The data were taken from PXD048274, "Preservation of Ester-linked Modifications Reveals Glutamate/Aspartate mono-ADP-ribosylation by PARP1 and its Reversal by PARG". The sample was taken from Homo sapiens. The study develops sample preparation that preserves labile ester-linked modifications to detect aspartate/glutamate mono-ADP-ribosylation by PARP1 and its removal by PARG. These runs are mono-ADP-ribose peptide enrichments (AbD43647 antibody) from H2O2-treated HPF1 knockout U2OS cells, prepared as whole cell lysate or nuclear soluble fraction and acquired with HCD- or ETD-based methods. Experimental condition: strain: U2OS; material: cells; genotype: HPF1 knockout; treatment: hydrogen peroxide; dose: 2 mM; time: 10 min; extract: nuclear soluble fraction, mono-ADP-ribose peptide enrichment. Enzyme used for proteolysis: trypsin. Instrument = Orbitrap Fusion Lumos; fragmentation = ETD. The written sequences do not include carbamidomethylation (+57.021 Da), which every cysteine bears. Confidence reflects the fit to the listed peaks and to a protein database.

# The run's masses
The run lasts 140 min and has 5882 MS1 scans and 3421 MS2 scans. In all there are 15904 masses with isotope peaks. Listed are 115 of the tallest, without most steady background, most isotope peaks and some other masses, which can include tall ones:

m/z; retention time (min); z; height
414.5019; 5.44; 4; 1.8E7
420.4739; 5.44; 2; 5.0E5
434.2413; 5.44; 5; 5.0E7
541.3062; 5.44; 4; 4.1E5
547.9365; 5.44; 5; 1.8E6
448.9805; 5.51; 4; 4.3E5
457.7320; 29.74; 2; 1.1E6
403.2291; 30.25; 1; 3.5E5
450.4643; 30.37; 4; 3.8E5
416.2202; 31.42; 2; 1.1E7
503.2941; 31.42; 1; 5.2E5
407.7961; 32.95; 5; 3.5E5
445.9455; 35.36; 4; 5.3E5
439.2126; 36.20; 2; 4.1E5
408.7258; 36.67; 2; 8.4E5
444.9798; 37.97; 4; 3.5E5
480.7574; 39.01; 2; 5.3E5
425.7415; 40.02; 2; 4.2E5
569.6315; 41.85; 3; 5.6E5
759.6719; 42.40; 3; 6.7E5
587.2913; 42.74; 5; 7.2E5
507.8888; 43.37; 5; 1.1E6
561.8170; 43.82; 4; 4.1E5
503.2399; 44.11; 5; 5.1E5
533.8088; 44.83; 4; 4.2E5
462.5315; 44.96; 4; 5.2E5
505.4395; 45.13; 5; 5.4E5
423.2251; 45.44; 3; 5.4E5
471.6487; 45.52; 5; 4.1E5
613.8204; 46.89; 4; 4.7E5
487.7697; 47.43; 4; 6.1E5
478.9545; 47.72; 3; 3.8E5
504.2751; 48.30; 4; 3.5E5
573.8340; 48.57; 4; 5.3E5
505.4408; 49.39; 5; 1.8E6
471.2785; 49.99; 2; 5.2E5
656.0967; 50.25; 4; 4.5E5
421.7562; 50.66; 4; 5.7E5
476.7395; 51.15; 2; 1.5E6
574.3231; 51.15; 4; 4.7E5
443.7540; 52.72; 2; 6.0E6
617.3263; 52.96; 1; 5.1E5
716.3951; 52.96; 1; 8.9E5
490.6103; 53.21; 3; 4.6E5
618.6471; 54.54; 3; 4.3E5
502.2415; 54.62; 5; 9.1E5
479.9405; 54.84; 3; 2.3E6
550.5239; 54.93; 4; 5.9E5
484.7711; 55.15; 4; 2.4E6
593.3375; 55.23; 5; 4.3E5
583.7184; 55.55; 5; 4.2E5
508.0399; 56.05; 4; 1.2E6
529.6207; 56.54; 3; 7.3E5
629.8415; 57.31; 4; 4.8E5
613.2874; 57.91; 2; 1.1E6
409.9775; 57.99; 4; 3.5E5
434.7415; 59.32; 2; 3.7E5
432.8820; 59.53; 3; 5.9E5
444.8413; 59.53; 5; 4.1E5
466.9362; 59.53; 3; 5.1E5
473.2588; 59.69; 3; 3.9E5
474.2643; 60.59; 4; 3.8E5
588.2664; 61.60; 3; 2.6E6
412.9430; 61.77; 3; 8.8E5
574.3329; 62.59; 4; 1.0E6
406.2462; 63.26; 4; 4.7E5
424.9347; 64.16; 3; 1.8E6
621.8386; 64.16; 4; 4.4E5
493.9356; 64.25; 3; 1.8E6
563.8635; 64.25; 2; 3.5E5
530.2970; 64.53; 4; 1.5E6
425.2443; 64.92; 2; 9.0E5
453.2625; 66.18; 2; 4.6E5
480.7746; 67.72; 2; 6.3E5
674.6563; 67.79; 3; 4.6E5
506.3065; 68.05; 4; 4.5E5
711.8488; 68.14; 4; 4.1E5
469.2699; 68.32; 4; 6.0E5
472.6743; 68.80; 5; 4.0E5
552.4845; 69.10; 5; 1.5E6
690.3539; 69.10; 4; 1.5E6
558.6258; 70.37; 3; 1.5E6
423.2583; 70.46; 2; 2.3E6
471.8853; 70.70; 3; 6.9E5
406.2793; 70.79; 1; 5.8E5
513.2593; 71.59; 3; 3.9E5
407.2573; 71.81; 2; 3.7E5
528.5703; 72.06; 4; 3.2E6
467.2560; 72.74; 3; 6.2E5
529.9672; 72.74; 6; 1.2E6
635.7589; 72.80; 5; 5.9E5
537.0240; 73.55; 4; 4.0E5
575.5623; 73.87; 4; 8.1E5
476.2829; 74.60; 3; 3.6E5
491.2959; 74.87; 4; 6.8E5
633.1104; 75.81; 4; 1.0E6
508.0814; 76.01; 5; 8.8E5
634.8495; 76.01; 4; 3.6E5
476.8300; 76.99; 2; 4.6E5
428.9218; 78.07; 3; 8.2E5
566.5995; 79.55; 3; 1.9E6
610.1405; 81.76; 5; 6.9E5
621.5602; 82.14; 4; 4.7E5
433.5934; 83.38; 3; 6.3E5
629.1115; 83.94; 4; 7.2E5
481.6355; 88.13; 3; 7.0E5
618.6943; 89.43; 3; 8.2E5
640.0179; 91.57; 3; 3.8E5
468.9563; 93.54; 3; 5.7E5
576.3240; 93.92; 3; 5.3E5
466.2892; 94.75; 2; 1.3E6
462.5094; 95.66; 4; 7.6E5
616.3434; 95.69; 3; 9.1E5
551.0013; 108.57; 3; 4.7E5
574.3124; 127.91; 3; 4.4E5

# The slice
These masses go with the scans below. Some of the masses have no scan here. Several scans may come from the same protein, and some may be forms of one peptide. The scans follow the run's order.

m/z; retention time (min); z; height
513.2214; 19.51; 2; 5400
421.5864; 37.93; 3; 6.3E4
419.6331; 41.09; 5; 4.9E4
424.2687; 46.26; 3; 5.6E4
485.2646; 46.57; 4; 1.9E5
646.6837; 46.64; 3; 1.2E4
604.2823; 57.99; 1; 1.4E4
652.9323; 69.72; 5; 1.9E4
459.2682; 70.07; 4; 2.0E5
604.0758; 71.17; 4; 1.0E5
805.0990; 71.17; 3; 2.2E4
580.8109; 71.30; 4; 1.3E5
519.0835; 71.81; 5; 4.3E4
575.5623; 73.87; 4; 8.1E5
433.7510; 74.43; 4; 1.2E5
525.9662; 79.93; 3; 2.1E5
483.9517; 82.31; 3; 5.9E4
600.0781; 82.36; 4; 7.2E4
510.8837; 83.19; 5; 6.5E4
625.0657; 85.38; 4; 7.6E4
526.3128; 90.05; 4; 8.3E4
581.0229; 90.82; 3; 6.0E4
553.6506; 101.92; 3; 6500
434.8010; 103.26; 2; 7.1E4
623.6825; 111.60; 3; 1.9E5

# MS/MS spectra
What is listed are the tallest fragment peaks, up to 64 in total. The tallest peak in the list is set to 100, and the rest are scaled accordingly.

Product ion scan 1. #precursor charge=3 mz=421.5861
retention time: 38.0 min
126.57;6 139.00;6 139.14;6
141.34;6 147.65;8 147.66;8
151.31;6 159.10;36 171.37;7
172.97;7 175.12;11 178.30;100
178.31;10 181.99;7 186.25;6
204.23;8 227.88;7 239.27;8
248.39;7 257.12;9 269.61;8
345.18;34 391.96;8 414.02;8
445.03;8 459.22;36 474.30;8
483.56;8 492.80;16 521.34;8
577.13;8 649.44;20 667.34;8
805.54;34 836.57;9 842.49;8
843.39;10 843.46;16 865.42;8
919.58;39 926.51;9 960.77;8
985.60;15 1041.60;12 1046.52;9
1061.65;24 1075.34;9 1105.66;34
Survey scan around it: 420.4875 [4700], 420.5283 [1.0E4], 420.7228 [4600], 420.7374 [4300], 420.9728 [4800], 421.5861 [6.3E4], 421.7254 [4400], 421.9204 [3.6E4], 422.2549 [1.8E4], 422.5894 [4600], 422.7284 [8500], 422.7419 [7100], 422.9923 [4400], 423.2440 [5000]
Candidate: YVKIKRNWR [99%]
Protein: Large ribosomal subunit protein eL32 (RPL32, P62910)
Annotation:
175.12	y(1)+
159.10	z(1)+
345.18	z(2)+
459.22	z(3)+
492.80	z(7)++
521.34	c(4)+
649.44	c(5)+
805.54	c(6)+
919.58	c(7)+
1105.66	c(8)+
985.60	z(7)+H+

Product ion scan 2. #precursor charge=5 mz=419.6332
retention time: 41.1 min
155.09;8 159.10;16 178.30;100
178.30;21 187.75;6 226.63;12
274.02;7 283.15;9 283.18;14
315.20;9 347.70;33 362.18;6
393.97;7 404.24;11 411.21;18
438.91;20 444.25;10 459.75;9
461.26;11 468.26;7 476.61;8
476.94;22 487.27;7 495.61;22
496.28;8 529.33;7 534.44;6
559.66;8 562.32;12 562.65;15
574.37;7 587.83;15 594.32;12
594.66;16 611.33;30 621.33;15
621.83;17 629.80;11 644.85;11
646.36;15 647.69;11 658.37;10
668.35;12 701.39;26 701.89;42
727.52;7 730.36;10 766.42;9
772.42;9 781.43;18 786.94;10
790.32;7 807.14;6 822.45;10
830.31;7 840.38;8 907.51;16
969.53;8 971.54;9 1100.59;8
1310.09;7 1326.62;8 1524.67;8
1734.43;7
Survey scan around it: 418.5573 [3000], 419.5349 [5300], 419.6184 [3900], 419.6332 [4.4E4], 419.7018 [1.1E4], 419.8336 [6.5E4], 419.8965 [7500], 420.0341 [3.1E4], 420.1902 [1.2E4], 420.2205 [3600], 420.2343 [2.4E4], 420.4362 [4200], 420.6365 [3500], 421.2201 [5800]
Candidate: HQQLSGLHKQNLEIHRR [99%]
Protein: RNA-binding protein 10 (RBM10, P98175)
Annotation:
159.10	z(1)+
315.20	z(2)+
226.63	z(3)++
283.18	z(4)++
347.70	z(5)++
404.24	z(6)++
461.26	z(7)++
438.91	z(10)+++
476.61	z(11)+++
495.61	z(12)+++
562.32	z(14)+++
647.69	z(16)+++
155.09	c(1)+
283.15	c(2)+
411.21	c(3)+
611.33	c(5)+
668.35	c(6)+
781.43	c(7)+
459.75	c(8)++
587.83	c(10)++
644.85	c(11)++
701.39	c(12)++
822.45	c(14)++
594.32	c(15)+++
646.36	c(16)+++
562.65	z(14)+++ 13C
594.66	c(15)+++ 13C
701.89	c(12)++ 13C

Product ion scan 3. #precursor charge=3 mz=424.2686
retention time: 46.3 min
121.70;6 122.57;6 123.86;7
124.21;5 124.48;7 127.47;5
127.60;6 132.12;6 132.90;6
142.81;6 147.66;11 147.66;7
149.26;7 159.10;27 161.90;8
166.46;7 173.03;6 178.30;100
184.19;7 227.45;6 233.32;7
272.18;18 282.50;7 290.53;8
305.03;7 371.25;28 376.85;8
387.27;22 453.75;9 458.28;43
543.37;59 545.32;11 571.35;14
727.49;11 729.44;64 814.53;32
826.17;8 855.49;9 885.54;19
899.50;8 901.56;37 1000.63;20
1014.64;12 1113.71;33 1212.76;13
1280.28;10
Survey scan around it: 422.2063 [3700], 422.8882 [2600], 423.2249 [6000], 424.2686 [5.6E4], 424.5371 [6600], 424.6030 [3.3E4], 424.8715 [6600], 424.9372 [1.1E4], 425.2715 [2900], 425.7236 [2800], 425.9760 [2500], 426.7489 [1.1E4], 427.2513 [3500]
Candidate: LQKRLASSVLR [99%]
Protein: Large ribosomal subunit protein eL19 (RPL19, P84098)
Annotation:
159.10	z(1)+
272.18	z(2)+
371.25	z(3)+
458.28	z(4)+
545.32	z(5)+
729.44	z(7)+
885.54	z(8)+
571.35	z(10)++
387.27	c(3)+
543.37	c(4)+
727.49	c(6)+
814.53	c(7)+
901.56	c(8)+
1000.63	c(9)+
1113.71	c(10)+
1014.64	z(9)+H+

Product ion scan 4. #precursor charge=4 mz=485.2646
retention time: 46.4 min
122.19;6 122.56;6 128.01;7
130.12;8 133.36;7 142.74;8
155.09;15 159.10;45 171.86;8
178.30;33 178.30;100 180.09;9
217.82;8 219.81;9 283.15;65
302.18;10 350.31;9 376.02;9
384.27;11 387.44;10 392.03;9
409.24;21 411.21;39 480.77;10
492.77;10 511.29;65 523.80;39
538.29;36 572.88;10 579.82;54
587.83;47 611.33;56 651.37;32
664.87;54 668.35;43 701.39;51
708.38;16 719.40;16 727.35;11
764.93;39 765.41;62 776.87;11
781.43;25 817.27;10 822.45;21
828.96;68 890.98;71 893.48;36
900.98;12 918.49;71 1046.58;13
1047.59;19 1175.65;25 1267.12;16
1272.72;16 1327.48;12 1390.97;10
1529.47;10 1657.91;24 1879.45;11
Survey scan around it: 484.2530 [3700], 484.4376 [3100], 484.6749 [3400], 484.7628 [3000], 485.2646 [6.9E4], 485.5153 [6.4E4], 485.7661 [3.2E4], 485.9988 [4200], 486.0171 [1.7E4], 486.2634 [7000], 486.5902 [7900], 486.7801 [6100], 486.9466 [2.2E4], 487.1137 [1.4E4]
Against scan 2, the neutral mass is about 156.10 Da lighter. Recurring here: that scan's c(3)+, c(5)+, c(6)+, c(7)+, c(10)++, c(12)++, c(14)++ and z(1)+.
Candidate: HQQLSGLHKQNLEIHR [99%]
Protein: RNA-binding protein 10 (RBM10, P98175)
Annotation:
159.10	z(1)+
409.24	z(3)+
538.29	z(4)+
651.37	z(5)+
765.41	z(6)+
893.48	z(7)+
511.29	z(8)++
579.82	z(9)++
664.87	z(11)++
708.38	z(12)++
764.93	z(13)++
828.96	z(14)++
155.09	c(1)+
283.15	c(2)+
411.21	c(3)+
611.33	c(5)+
668.35	c(6)+
781.43	c(7)+
918.49	c(8)+
1046.58	c(9)+
523.80	c(9)++
587.83	c(10)++
701.39	c(12)++
822.45	c(14)++
890.98	c(15)++
1272.72	z(10)+H+
1657.91	z(14)+H+

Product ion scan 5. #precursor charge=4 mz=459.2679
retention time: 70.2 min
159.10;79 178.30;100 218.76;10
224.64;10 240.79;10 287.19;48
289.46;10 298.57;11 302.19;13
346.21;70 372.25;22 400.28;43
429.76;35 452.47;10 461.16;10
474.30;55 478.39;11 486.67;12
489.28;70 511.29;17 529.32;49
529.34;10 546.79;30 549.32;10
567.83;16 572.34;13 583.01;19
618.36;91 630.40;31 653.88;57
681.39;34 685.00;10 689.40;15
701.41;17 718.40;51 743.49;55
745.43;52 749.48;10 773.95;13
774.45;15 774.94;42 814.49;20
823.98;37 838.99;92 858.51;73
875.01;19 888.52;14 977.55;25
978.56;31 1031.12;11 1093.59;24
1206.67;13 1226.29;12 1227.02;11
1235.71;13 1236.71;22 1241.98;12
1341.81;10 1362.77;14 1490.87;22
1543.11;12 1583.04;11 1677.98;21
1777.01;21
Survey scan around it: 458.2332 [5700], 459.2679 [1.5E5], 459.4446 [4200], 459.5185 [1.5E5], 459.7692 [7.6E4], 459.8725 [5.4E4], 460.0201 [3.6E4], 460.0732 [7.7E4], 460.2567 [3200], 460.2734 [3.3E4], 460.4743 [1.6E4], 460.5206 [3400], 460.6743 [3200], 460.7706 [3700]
Candidate: ATVGKRLDYITAEIKR [99%]
Protein: Prefoldin subunit 6 (PFDN6, O15212)
Annotation:
159.10	z(1)+
287.19	z(2)+
400.28	z(3)+
529.32	z(4)+
701.41	z(6)+
814.49	z(7)+
977.55	z(8)+
489.28	z(8)++
546.79	z(9)++
681.39	z(11)++
745.43	z(12)++
773.95	z(13)++
549.32	z(14)+++
583.01	z(15)+++
346.21	c(4)+
474.30	c(5)+
630.40	c(6)+
743.49	c(7)+
372.25	c(7)++
858.51	c(8)+
429.76	c(8)++
511.29	c(9)++
567.83	c(10)++
1235.71	c(11)+
618.36	c(11)++
653.88	c(12)++
718.40	c(13)++
774.94	c(14)++
838.99	c(15)++
978.56	z(8)+H+
1093.59	z(9)+H+
1206.67	z(10)+H+
1362.77	z(11)+H+
1490.87	z(12)+H+
774.45	z(13)++ 13C

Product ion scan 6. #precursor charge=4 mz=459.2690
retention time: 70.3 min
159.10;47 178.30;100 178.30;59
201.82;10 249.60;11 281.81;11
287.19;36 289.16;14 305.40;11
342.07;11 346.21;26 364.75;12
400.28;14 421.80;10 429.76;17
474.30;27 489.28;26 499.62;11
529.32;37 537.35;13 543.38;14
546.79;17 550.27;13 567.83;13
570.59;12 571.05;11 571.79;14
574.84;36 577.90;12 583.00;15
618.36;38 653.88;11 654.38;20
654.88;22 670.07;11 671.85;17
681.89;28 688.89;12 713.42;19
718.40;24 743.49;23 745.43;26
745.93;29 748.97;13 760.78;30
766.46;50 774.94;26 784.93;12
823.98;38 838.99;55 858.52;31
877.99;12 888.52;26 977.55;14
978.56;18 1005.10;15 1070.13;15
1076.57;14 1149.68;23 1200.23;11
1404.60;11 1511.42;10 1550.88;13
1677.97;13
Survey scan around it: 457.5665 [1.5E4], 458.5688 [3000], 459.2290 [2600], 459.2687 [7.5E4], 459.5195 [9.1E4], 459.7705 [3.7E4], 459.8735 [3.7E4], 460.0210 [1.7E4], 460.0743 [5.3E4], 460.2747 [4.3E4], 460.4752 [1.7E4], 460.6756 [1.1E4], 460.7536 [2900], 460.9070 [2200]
Same precursor as scan 5 and at about the same time. The peaks in common include that scan's z(2)+, z(3)+, z(4)+, z(8)+, z(8)++, z(9)++, z(12)++ and z(15)+++.
Candidate: ATVGKRLDYITAEIKR [99%]
Protein: Prefoldin subunit 6 (PFDN6, O15212)
Annotation:
159.10	z(1)+
287.19	z(2)+
400.28	z(3)+
529.32	z(4)+
977.55	z(8)+
489.28	z(8)++
546.79	z(9)++
745.43	z(12)++
583.00	z(15)+++
346.21	c(4)+
474.30	c(5)+
743.49	c(7)+
858.52	c(8)+
429.76	c(8)++
567.83	c(10)++
618.36	c(11)++
653.88	c(12)++
718.40	c(13)++
774.94	c(14)++
838.99	c(15)++
978.56	z(8)+H+
745.93	z(12)++ 13C

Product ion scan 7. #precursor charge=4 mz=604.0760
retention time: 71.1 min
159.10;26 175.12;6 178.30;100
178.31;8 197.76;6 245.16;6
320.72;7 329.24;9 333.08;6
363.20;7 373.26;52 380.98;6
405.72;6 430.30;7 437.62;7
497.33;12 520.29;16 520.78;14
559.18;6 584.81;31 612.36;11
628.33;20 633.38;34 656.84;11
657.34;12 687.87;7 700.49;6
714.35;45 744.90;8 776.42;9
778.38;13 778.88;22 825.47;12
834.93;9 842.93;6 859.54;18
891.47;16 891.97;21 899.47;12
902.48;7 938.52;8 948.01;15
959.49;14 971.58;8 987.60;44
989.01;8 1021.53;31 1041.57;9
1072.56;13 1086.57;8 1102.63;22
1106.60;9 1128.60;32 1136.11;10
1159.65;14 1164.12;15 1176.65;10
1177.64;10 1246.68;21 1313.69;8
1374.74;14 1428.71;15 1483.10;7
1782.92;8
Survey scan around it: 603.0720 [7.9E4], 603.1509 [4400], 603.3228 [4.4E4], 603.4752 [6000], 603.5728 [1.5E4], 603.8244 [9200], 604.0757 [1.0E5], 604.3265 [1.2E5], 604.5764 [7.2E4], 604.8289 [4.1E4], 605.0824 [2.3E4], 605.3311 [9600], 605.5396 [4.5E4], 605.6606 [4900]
Candidate: AGVKM[Oxidation]ILIQDGSQNTNVDKPLR [99%]
Protein: Far upstream element-binding protein 2 (KHSRP, Q92945)
Annotation:
175.12	y(1)+
159.10	z(1)+
497.33	z(4)+
612.36	z(5)+
825.47	z(7)+
520.78	z(9)++
584.81	z(10)++
628.33	z(11)++
656.84	z(12)++
714.35	z(13)++
778.38	z(14)++
834.93	z(15)++
891.47	z(16)++
948.01	z(17)++
1021.53	z(18)++
245.16	c(3)+
373.26	c(4)+
520.29	c(5)+
633.38	c(6)+
859.54	c(8)+
987.60	c(9)+
1102.63	c(10)+
1159.65	c(11)+
1246.68	c(12)+
1374.74	c(13)+
687.87	c(13)++
744.90	c(14)++
959.49	c(18)++
1128.60	c(21)++
1041.57	z(9)+H+
1313.69	z(12)+H+
1428.71	z(13)+H+
1782.92	z(16)+H+
657.34	z(12)++ 13C
778.88	z(14)++ 13C
891.97	z(16)++ 13C

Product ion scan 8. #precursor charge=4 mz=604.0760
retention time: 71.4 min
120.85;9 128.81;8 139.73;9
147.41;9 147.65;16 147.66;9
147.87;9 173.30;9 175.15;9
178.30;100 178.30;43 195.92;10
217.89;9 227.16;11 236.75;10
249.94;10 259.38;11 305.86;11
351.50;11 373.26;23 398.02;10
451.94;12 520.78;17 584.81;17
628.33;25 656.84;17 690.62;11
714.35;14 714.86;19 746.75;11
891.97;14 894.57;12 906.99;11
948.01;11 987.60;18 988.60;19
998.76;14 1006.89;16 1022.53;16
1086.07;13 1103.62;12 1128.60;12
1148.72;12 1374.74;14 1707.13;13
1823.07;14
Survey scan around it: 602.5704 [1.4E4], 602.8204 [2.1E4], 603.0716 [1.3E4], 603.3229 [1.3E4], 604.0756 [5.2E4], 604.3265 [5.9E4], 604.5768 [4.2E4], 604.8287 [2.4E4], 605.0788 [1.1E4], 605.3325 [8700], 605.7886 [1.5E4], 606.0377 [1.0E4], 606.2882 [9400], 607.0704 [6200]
The same precursor as scan 7 and at about the same time. The peaks in common include scan 7's c(13)+, c(21)++, z(9)++, z(10)++, z(11)++, z(12)++, z(13)++ and z(17)++.
Candidate: AGVKM[Oxidation]ILIQDGSQNTNVDKPLR [90%]
Protein: Far upstream element-binding protein 2 (KHSRP, Q92945)
Annotation:
520.78	z(9)++
584.81	z(10)++
628.33	z(11)++
656.84	z(12)++
714.35	z(13)++
948.01	z(17)++
373.26	c(4)+
987.60	c(9)+
1374.74	c(13)+
1128.60	c(21)++
714.86	z(13)++ 13C
988.60	c(9)+ 13C

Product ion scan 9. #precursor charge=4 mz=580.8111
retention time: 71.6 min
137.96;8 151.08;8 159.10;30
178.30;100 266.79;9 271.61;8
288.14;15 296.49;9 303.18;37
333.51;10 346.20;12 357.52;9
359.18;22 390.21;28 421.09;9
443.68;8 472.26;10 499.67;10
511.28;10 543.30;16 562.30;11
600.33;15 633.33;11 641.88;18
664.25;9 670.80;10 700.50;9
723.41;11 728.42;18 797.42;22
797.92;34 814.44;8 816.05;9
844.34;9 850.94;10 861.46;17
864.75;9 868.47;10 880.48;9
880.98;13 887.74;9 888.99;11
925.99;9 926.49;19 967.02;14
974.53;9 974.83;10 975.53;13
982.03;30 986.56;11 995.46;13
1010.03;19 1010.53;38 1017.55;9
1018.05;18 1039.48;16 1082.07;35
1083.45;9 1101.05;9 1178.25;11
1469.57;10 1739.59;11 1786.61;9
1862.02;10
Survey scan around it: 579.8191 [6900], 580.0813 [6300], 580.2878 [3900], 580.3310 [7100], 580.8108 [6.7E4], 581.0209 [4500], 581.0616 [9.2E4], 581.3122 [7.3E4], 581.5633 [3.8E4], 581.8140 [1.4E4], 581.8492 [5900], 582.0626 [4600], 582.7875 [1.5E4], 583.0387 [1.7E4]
Candidate: RESATADAGYAILEKKGALAER [99%]
Protein: RNA-binding protein 10 (RBM10, P98175)
Annotation:
159.10	z(1)+
288.14	z(2)+
359.18	z(3)+
472.26	z(4)+
543.30	z(5)+
600.33	z(6)+
728.42	z(7)+
641.88	z(12)++
723.41	z(13)++
880.48	z(17)++
1010.03	z(20)++
303.18	c(2)+
390.21	c(3)+
562.30	c(5)+
633.33	c(6)+
1039.48	c(10)+
797.42	c(15)++
861.46	c(16)++
982.03	c(19)++
1017.55	c(20)++
1082.07	c(21)++
986.56	z(9)+H+
797.92	c(15)++ 13C
880.98	z(17)++ 13C
1010.53	z(20)++ 13C
1018.05	c(20)++ 13C

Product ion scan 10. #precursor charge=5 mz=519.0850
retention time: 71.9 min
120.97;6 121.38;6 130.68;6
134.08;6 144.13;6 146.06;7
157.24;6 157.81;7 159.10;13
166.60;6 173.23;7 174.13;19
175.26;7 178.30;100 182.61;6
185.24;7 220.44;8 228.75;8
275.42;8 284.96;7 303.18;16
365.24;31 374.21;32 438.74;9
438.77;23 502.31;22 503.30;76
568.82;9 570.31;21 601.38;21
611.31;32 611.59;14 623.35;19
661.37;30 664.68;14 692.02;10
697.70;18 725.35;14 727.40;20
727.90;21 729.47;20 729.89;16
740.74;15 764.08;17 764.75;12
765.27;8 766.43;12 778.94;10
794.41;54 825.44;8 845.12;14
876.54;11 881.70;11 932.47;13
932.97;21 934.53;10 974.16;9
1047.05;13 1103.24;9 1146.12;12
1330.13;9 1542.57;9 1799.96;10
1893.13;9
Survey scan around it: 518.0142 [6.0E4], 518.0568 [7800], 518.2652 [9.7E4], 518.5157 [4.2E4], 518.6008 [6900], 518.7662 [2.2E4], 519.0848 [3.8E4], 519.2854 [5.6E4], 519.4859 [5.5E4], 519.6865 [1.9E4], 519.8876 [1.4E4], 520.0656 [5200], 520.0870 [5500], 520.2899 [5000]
Candidate: no reliable match

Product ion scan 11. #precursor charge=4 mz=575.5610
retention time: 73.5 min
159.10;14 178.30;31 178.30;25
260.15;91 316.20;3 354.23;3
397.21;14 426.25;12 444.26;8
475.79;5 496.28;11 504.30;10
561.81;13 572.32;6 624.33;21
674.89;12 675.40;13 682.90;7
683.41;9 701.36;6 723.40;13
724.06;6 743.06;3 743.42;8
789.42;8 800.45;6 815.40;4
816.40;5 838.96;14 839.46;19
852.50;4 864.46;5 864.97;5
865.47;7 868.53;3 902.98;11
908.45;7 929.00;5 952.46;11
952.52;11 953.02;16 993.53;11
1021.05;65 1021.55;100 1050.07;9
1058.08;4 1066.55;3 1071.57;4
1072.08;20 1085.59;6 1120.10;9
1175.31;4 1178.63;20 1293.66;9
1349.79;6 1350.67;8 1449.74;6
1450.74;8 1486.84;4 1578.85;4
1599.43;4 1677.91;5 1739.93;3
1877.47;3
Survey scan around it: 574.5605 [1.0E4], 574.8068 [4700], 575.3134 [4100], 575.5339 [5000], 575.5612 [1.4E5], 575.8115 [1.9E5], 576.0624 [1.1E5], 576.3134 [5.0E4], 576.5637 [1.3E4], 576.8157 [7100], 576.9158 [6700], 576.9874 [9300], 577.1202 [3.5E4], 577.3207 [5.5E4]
Candidate: NALQQENHIIDGVKVQVHTR [99%]
Protein: SRA stem-loop-interacting RNA-binding protein, mitochondrial (SLIRP, Q9GZT3)
Annotation:
159.10	z(1)+
260.15	z(2)+
397.21	z(3)+
496.28	z(4)+
624.33	z(5)+
723.40	z(6)+
426.25	z(7)++
475.79	z(8)++
504.30	z(9)++
561.81	z(10)++
674.89	z(12)++
743.42	z(13)++
800.45	z(14)++
864.97	z(15)++
929.00	z(16)++
316.20	c(3)+
444.26	c(4)+
572.32	c(5)+
701.36	c(6)+
815.40	c(7)+
952.46	c(8)+
1178.63	c(10)+
1293.66	c(11)+
1350.67	c(12)+
1449.74	c(13)+
789.42	c(14)++
838.96	c(15)++
902.98	c(16)++
952.52	c(17)++
1021.05	c(18)++
1071.57	c(19)++
852.50	z(7)+H+
1349.79	z(12)+H+
1486.84	z(13)+H+
675.40	z(12)++ 13C
839.46	c(15)++ 13C
865.47	z(15)++ 13C
953.02	c(17)++ 13C
1021.55	c(18)++ 13C
1450.74	c(13)+ 13C

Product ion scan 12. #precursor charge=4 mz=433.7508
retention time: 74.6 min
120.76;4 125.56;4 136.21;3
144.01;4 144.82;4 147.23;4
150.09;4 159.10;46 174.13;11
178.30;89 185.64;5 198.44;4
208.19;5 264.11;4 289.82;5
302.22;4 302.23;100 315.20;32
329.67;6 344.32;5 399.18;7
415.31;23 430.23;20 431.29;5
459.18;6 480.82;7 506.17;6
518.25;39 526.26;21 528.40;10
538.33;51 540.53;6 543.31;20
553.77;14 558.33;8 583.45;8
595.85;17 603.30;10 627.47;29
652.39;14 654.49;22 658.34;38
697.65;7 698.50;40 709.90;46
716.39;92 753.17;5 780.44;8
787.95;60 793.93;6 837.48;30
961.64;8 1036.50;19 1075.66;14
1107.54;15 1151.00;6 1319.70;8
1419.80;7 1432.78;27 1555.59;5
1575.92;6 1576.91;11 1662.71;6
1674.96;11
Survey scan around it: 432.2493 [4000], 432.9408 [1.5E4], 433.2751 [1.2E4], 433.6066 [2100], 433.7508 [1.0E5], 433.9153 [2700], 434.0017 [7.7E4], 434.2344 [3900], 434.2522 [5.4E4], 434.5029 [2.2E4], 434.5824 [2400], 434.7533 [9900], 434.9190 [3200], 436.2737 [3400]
Candidate: RKLIVAYVDDLDRR [99%]
Protein: Transcription elongation regulator 1 (TCERG1, O14776)
Annotation:
159.10	z(1)+
315.20	z(2)+
430.23	z(3)+
543.31	z(4)+
658.34	z(5)+
329.67	z(5)++
518.25	z(8)++
553.77	z(9)++
603.30	z(10)++
716.39	z(12)++
780.44	z(13)++
174.13	c(1)+
302.23	c(2)+
415.31	c(3)+
528.40	c(4)+
627.47	c(5)+
698.50	c(6)+
431.29	c(7)++
480.82	c(8)++
1075.66	c(9)+
538.33	c(9)++
595.85	c(10)++
652.39	c(11)++
709.90	c(12)++
787.95	c(13)++
1036.50	z(8)+H+
1107.54	z(9)+H+
1319.70	z(11)+H+
1432.78	z(12)+H+

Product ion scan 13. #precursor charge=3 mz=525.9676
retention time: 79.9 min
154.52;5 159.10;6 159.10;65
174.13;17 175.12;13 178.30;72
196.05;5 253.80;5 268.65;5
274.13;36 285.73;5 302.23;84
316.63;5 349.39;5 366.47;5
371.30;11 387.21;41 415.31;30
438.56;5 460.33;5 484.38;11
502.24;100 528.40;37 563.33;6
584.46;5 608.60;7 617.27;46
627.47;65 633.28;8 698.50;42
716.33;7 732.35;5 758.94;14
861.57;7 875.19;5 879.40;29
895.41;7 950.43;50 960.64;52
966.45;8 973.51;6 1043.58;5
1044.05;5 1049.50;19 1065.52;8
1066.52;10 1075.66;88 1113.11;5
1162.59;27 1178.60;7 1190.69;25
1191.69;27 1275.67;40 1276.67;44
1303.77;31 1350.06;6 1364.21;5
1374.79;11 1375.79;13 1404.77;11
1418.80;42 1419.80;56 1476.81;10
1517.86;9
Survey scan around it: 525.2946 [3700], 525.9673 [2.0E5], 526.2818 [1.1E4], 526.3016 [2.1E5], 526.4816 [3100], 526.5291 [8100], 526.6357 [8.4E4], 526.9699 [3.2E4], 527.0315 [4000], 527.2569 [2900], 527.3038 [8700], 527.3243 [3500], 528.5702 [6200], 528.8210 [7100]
Against scan 12, this peptide measures about 156.09 Da lighter. Recurring here: that scan's c(1)+, c(2)+, c(3)+, c(4)+, c(5)+, c(6)+, c(9)+ and z(1)+. Shifted by that mass: that scan's z(3)+ to 274.13 (z(2)+ here), z(4)+ to 387.21 (z(3)+ here), z(5)+ to 502.24 (z(4)+ here).
Candidate: RKLIVAYVDDLDR [99%]
Protein: Transcription elongation regulator 1 (TCERG1, O14776)
Annotation:
175.12	y(1)+
633.28	y(5)+
732.35	y(6)+
895.41	y(7)+
966.45	y(8)+
1065.52	y(9)+
1178.60	y(10)+
159.10	z(1)+
274.13	z(2)+
387.21	z(3)+
502.24	z(4)+
617.27	z(5)+
716.33	z(6)+
879.40	z(7)+
950.43	z(8)+
1049.50	z(9)+
1162.59	z(10)+
1275.67	z(11)+
174.13	c(1)+
302.23	c(2)+
415.31	c(3)+
528.40	c(4)+
627.47	c(5)+
698.50	c(6)+
861.57	c(7)+
960.64	c(8)+
1075.66	c(9)+
1190.69	c(10)+
1303.77	c(11)+
1418.80	c(12)+
1276.67	z(11)+H+
1404.77	z(12)+H+
1066.52	y(9)+ 13C
1191.69	c(10)+ 13C
1419.80	c(12)+ 13C

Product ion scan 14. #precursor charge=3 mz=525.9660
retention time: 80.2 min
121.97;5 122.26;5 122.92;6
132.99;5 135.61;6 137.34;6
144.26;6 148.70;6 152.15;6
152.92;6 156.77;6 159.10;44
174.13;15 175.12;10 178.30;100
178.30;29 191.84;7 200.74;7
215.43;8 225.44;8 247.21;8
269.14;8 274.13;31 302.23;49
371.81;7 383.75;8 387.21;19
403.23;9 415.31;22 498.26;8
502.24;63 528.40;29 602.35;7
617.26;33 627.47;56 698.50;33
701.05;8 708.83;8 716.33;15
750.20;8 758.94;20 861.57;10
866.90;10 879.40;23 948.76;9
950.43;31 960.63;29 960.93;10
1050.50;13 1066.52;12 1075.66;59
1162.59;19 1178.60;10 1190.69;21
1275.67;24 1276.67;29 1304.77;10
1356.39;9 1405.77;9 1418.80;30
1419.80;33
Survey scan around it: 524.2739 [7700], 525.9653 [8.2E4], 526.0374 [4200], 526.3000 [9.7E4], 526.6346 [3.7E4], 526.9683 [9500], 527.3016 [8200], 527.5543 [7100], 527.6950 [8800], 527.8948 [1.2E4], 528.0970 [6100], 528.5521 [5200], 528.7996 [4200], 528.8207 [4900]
The same precursor as scan 13 and at about the same time. Shared peaks include scan 13's z(3)+, z(4)+, z(5)+, z(6)+, z(7)+, z(8)+, z(10)+ and z(11)+.
Candidate: RKLIVAYVDDLDR [99%]
Protein: Transcription elongation regulator 1 (TCERG1, O14776)
Annotation:
175.12	y(1)+
403.23	y(3)+
1178.60	y(10)+
159.10	z(1)+
274.13	z(2)+
387.21	z(3)+
502.24	z(4)+
617.26	z(5)+
716.33	z(6)+
879.40	z(7)+
950.43	z(8)+
1162.59	z(10)+
1275.67	z(11)+
174.13	c(1)+
302.23	c(2)+
415.31	c(3)+
528.40	c(4)+
627.47	c(5)+
698.50	c(6)+
861.57	c(7)+
960.63	c(8)+
1075.66	c(9)+
1190.69	c(10)+
1418.80	c(12)+
1050.50	z(9)+H+
1276.67	z(11)+H+
1419.80	c(12)+ 13C

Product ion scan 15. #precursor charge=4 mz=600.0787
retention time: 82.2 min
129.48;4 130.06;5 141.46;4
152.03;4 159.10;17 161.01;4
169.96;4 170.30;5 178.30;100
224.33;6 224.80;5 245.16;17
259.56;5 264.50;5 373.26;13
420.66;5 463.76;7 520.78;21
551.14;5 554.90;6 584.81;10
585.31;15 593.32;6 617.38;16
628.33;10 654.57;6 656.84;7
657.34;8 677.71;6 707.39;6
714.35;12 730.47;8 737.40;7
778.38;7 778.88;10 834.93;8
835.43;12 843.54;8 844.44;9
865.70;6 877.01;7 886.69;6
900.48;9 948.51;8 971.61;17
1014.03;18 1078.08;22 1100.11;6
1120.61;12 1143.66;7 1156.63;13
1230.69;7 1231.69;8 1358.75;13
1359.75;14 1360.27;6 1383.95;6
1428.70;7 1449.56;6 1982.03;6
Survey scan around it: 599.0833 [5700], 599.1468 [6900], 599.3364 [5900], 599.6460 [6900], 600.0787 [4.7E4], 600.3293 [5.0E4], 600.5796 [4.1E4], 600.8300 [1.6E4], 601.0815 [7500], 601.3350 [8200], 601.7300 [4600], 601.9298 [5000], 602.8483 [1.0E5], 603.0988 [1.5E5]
Compared with scan 7, this peptide measures about 15.99 Da lighter. The peaks in common include scan 7's z(1)+, z(9)++, z(10)++, z(11)++, z(12)++, z(13)++, z(14)++ and z(15)++. Shifted by that mass: scan 7's c(6)+ to 617.38, c(8)+ to 843.54, c(9)+ to 971.61, c(11)+ to 1143.66, c(12)+ to 1230.69.
Candidate: AGVKMILIQDGSQNTNVDKPLR [99%]
Protein: Far upstream element-binding protein 2 (KHSRP, Q92945)
Annotation:
159.10	z(1)+
463.76	z(8)++
520.78	z(9)++
584.81	z(10)++
628.33	z(11)++
656.84	z(12)++
714.35	z(13)++
778.38	z(14)++
834.93	z(15)++
245.16	c(3)+
373.26	c(4)+
617.38	c(6)+
730.47	c(7)+
843.54	c(8)+
971.61	c(9)+
1143.66	c(11)+
1230.69	c(12)+
1358.75	c(13)+
844.44	c(16)++
1120.61	c(21)++
1428.70	z(13)+H+
657.34	z(12)++ 13C
778.88	z(14)++ 13C
835.43	z(15)++ 13C
1231.69	c(12)+ 13C
1359.75	c(13)+ 13C

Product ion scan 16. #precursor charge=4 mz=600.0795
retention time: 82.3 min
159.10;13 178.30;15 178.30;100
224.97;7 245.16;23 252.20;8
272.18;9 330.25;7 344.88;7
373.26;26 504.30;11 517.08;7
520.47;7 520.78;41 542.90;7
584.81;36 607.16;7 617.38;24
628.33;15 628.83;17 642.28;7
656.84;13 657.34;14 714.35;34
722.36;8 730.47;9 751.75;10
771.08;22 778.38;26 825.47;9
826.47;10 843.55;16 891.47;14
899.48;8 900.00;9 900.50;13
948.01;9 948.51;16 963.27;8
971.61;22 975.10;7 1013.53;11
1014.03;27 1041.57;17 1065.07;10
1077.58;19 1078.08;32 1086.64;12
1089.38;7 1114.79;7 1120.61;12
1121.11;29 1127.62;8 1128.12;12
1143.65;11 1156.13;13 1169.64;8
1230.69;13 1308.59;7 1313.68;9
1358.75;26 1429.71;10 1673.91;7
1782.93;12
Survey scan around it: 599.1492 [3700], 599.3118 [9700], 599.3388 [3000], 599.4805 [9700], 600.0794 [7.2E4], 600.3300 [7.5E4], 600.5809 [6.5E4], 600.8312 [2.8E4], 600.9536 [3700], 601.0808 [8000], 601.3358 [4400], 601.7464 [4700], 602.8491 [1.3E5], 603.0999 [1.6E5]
The same precursor as scan 15 and at about the same time. Shared peaks include scan 15's c(21)++, z(1)+, z(9)++, z(10)++, z(11)++, z(12)++, z(13)++ and z(14)++.
Candidate: AGVKMILIQDGSQNTNVDKPLR [99%]
Protein: Far upstream element-binding protein 2 (KHSRP, Q92945)
Annotation:
159.10	z(1)+
272.18	z(2)+
825.47	z(7)+
520.78	z(9)++
584.81	z(10)++
628.33	z(11)++
656.84	z(12)++
714.35	z(13)++
778.38	z(14)++
891.47	z(16)++
948.01	z(17)++
1013.53	z(18)++
1077.58	z(19)++
751.75	z(20)+++
245.16	c(3)+
373.26	c(4)+
504.30	c(5)+
617.38	c(6)+
730.47	c(7)+
843.55	c(8)+
971.61	c(9)+
1086.64	c(10)+
1143.65	c(11)+
1230.69	c(12)+
1358.75	c(13)+
1120.61	c(21)++
826.47	z(7)+H+
1041.57	z(9)+H+
1169.64	z(10)+H+
1313.68	z(12)+H+
1782.93	z(16)+H+
628.83	z(11)++ 13C
657.34	z(12)++ 13C
948.51	z(17)++ 13C
1078.08	z(19)++ 13C
1121.11	c(21)++ 13C

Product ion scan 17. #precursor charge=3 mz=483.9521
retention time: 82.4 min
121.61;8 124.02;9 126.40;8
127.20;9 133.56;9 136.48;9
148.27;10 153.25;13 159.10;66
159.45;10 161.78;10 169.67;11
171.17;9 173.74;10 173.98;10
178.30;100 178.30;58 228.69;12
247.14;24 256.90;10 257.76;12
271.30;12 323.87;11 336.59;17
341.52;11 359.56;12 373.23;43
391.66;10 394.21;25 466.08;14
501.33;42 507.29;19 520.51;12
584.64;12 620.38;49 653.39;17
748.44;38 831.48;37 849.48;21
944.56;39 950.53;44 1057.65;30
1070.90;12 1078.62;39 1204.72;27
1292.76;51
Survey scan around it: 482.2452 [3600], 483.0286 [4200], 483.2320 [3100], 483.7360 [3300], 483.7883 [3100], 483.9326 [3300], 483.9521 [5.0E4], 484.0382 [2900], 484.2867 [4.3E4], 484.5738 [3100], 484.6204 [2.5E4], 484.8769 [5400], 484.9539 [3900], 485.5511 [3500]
Candidate: QTFLLQTTKLTR [99%]
Protein: Metastasis-associated protein MTA2 (MTA2, O94776)
Annotation:
159.10	z(1)+
373.23	z(3)+
501.33	z(4)+
831.48	z(7)+
944.56	z(8)+
1057.65	z(9)+
1204.72	z(10)+
653.39	z(11)++
247.14	c(2)+
394.21	c(3)+
507.29	c(4)+
620.38	c(5)+
748.44	c(6)+
849.48	c(7)+
950.53	c(8)+
1078.62	c(9)+
1292.76	c(11)+

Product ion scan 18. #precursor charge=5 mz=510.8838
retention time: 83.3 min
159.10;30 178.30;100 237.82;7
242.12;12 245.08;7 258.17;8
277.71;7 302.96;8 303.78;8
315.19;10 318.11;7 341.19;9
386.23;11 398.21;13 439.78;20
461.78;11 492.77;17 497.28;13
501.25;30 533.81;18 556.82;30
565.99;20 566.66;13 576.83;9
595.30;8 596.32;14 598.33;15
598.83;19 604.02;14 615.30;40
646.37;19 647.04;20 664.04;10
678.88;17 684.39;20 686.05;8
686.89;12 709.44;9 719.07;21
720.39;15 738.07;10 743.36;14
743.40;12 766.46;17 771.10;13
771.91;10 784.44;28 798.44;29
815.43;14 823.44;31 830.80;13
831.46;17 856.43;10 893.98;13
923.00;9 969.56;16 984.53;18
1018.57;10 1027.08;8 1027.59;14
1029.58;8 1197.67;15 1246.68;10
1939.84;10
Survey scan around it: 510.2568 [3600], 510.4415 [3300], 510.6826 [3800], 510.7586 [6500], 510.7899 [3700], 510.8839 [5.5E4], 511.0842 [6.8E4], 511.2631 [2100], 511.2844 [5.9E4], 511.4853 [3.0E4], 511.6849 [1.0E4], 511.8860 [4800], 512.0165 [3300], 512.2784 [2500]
Candidate: HSVGVVIGRSGEMIKKIQNDAGVR [99%]
Protein: Far upstream element-binding protein 2 (KHSRP, Q92945)
Annotation:
159.10	z(1)+
258.17	z(2)+
315.19	z(3)+
386.23	z(4)+
501.25	z(5)+
615.30	z(6)+
743.36	z(7)+
856.43	z(8)+
984.53	z(9)+
492.77	z(9)++
556.82	z(10)++
678.88	z(12)++
743.40	z(13)++
771.91	z(14)++
815.43	z(15)++
242.12	c(2)+
341.19	c(3)+
398.21	c(4)+
497.28	c(5)+
709.44	c(7)+
766.46	c(8)+
461.78	c(9)++
533.81	c(11)++
598.33	c(12)++
720.39	c(14)++
784.44	c(15)++
565.99	c(16)+++
646.37	c(18)+++
684.39	c(19)+++
798.44	c(23)+++
598.83	c(12)++ 13C

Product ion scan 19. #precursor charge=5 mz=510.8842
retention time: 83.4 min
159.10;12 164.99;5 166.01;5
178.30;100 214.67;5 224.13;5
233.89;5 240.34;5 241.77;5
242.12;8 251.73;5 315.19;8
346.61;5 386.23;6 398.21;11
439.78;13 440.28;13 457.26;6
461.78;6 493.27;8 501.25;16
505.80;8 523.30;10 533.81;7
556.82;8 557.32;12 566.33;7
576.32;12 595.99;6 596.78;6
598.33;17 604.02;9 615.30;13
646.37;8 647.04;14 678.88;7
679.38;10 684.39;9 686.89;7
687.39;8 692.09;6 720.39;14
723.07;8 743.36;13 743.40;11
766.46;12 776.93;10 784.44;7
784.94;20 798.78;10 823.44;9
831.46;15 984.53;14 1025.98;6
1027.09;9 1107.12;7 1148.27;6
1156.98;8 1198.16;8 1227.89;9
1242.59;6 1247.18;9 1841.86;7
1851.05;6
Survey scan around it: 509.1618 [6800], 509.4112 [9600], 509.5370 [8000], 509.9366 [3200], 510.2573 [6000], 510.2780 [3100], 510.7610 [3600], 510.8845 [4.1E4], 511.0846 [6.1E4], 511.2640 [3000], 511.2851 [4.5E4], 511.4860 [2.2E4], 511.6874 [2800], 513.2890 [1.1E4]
The same precursor as scan 18 and at about the same time. Recurring here: scan 18's z(4)+, z(5)+, z(6)+, z(7)+, z(9)+, z(10)++, z(12)++ and z(13)++.
Candidate: HSVGVVIGRSGEMIKKIQNDAGVR [99%]
Protein: Far upstream element-binding protein 2 (KHSRP, Q92945)
Annotation:
159.10	z(1)+
315.19	z(3)+
386.23	z(4)+
501.25	z(5)+
615.30	z(6)+
743.36	z(7)+
984.53	z(9)+
556.82	z(10)++
678.88	z(12)++
743.40	z(13)++
595.99	z(16)+++
242.12	c(2)+
398.21	c(4)+
766.46	c(8)+
461.78	c(9)++
533.81	c(11)++
598.33	c(12)++
720.39	c(14)++
784.44	c(15)++
523.30	c(15)+++
646.37	c(18)+++
684.39	c(19)+++
679.38	z(12)++ 13C

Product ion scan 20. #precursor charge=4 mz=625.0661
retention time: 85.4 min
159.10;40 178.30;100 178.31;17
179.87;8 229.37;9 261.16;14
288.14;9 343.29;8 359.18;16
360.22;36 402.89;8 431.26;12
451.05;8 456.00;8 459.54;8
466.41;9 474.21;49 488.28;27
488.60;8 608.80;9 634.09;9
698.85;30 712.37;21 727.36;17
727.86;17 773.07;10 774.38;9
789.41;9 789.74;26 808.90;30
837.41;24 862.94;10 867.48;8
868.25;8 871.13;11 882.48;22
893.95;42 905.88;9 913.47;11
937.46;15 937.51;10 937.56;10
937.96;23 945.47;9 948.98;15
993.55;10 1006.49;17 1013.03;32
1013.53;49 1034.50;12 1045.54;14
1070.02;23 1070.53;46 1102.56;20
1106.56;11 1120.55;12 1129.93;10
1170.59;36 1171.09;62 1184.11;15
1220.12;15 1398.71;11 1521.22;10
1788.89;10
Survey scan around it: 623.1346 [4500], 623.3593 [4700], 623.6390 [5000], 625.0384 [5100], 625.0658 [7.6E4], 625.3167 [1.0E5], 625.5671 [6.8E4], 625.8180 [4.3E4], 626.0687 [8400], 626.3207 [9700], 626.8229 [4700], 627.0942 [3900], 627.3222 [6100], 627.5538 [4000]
Candidate: DKVAGHSLGYGFVNYVTAKDAER [99%]
Protein: ELAV-like protein 1 (ELAVL1, Q15717)
Annotation:
159.10	z(1)+
288.14	z(2)+
359.18	z(3)+
474.21	z(4)+
774.38	z(7)+
698.85	z(12)++
727.36	z(13)++
808.90	z(14)++
837.41	z(15)++
893.95	z(16)++
937.46	z(17)++
1034.50	z(19)++
1070.02	z(20)++
789.41	z(22)+++
261.16	c(2)+
360.22	c(3)+
431.26	c(4)+
488.28	c(5)+
712.37	c(7)+
882.48	c(9)+
1045.54	c(10)+
1102.56	c(11)+
862.94	c(16)++
913.47	c(17)++
948.98	c(18)++
1013.03	c(19)++
1170.59	c(22)++
727.86	z(13)++ 13C
937.96	z(17)++ 13C
1013.53	c(19)++ 13C
1070.53	z(20)++ 13C
1171.09	c(22)++ 13C

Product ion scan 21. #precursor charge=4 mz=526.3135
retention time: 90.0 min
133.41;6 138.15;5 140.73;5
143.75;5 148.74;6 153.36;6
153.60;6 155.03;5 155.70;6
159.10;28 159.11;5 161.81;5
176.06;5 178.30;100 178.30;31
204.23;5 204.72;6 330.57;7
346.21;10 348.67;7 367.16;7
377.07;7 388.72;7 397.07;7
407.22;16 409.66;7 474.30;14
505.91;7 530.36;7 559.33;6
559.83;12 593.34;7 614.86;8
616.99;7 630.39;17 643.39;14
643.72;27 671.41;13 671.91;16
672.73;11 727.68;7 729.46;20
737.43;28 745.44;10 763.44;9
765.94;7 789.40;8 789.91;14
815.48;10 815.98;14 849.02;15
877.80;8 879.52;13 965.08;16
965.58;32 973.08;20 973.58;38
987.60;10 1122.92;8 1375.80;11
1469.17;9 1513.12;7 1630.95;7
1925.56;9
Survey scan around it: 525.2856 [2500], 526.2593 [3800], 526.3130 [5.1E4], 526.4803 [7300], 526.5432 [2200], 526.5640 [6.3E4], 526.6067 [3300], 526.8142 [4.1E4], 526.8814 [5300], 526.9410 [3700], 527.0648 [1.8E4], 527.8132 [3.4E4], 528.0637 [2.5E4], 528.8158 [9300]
Candidate: ASLGKVGVKEELLAVGKFTR [99%]
Protein: Proliferation marker protein Ki-67 (MKI67, P46013)
Annotation:
159.10	z(1)+
407.22	z(3)+
559.33	z(10)++
737.43	z(13)++
765.94	z(14)++
815.48	z(15)++
879.52	z(16)++
643.39	z(18)+++
346.21	c(4)+
474.30	c(5)+
630.39	c(7)+
729.46	c(8)+
614.86	c(12)++
671.41	c(13)++
849.02	c(17)++
973.08	c(19)++
593.34	z(5)+H+
763.44	z(7)+H+
1375.80	z(12)+H+
1630.95	z(15)+H+
643.72	z(18)+++ 13C
671.91	c(13)++ 13C
815.98	z(15)++ 13C
973.58	c(19)++ 13C

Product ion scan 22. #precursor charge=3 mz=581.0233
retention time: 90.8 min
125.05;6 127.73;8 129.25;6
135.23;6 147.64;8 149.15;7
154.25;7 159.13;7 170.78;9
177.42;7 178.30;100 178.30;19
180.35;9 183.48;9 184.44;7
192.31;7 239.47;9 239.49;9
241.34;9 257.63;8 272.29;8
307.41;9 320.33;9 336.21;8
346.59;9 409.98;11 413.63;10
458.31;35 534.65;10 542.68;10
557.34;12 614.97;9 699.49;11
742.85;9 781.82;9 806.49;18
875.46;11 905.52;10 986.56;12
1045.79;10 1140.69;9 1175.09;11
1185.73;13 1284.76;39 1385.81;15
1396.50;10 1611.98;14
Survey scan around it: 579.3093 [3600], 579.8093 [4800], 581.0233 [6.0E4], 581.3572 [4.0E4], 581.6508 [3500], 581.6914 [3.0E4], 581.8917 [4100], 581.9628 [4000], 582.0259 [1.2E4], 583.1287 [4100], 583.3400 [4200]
Candidate: no reliable match

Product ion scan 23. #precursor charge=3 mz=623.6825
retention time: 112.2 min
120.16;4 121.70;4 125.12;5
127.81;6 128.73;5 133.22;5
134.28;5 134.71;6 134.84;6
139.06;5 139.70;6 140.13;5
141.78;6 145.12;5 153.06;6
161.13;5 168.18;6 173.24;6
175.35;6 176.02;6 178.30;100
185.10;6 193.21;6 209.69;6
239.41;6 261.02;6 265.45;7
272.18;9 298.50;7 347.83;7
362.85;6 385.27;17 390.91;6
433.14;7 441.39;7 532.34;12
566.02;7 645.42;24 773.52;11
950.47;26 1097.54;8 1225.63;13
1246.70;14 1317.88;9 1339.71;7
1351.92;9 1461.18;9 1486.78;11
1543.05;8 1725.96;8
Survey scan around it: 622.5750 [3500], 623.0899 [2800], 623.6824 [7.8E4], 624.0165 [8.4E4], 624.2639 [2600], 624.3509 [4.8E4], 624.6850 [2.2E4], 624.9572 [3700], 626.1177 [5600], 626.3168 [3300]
Candidate: QLPPNGDPNFKLFIIR [90%]
Protein: Far upstream element-binding protein 2 (KHSRP, Q92945)
Annotation:
272.18	z(2)+
385.27	z(3)+
532.34	z(4)+
645.42	z(5)+
773.52	z(6)+
1246.70	z(10)+
950.47	c(9)+
1097.54	c(10)+
1225.63	c(11)+
1725.96	z(15)+H+

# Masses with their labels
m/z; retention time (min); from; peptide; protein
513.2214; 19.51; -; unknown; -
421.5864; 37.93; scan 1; YVKIKRNWR; RPL32
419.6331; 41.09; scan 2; HQQLSGLHKQNLEIHRR; RBM10
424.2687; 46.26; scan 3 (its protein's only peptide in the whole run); LQKRLASSVLR; RPL19 (rests on one peptide)
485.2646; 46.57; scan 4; HQQLSGLHKQNLEIHR; RBM10
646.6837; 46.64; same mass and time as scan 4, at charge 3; HQQLSGLHKQNLEIHR; RBM10
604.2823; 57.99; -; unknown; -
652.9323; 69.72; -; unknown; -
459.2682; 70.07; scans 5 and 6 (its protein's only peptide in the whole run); ATVGKRLDYITAEIKR; PFDN6 (rests on one peptide)
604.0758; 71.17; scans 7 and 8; AGVKM[Oxidation]ILIQDGSQNTNVDKPLR; KHSRP
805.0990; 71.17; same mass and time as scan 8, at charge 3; AGVKM[Oxidation]ILIQDGSQNTNVDKPLR; KHSRP
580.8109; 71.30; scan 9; RESATADAGYAILEKKGALAER; RBM10
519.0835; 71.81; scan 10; unknown; -
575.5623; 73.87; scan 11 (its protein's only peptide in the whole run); NALQQENHIIDGVKVQVHTR; SLIRP (rests on one peptide)
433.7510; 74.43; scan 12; RKLIVAYVDDLDRR; TCERG1
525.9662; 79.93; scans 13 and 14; RKLIVAYVDDLDR; TCERG1
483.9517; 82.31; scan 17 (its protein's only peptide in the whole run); QTFLLQTTKLTR; MTA2 (rests on one peptide)
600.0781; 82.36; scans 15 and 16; AGVKMILIQDGSQNTNVDKPLR; KHSRP
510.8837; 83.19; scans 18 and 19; HSVGVVIGRSGEMIKKIQNDAGVR; KHSRP
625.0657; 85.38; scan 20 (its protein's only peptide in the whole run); DKVAGHSLGYGFVNYVTAKDAER; ELAVL1 (rests on one peptide)
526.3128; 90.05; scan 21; ASLGKVGVKEELLAVGKFTR; MKI67
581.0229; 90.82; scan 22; unknown; -
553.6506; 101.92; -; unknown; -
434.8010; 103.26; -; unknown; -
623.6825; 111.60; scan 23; QLPPNGDPNFKLFIIR; KHSRP

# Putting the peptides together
- Scans 2, 4 and 9: 3 peptides of RNA-binding protein 10 (RBM10, P98175). These scans cover residues 685-706 and 777-793 of its 930 residues.
- Scans 7, 8, 15, 16, 18, 19 and 23: 3 peptides of Far upstream element-binding protein 2 (KHSRP, Q92945). These scans cover residues 263-284, 332-355 and 463-478 of its 711 residues.
- Scans 12, 13 and 14: 2 peptides of Transcription elongation regulator 1 (TCERG1, O14776). These scans cover residues 1068-1081 of its 1098 residues.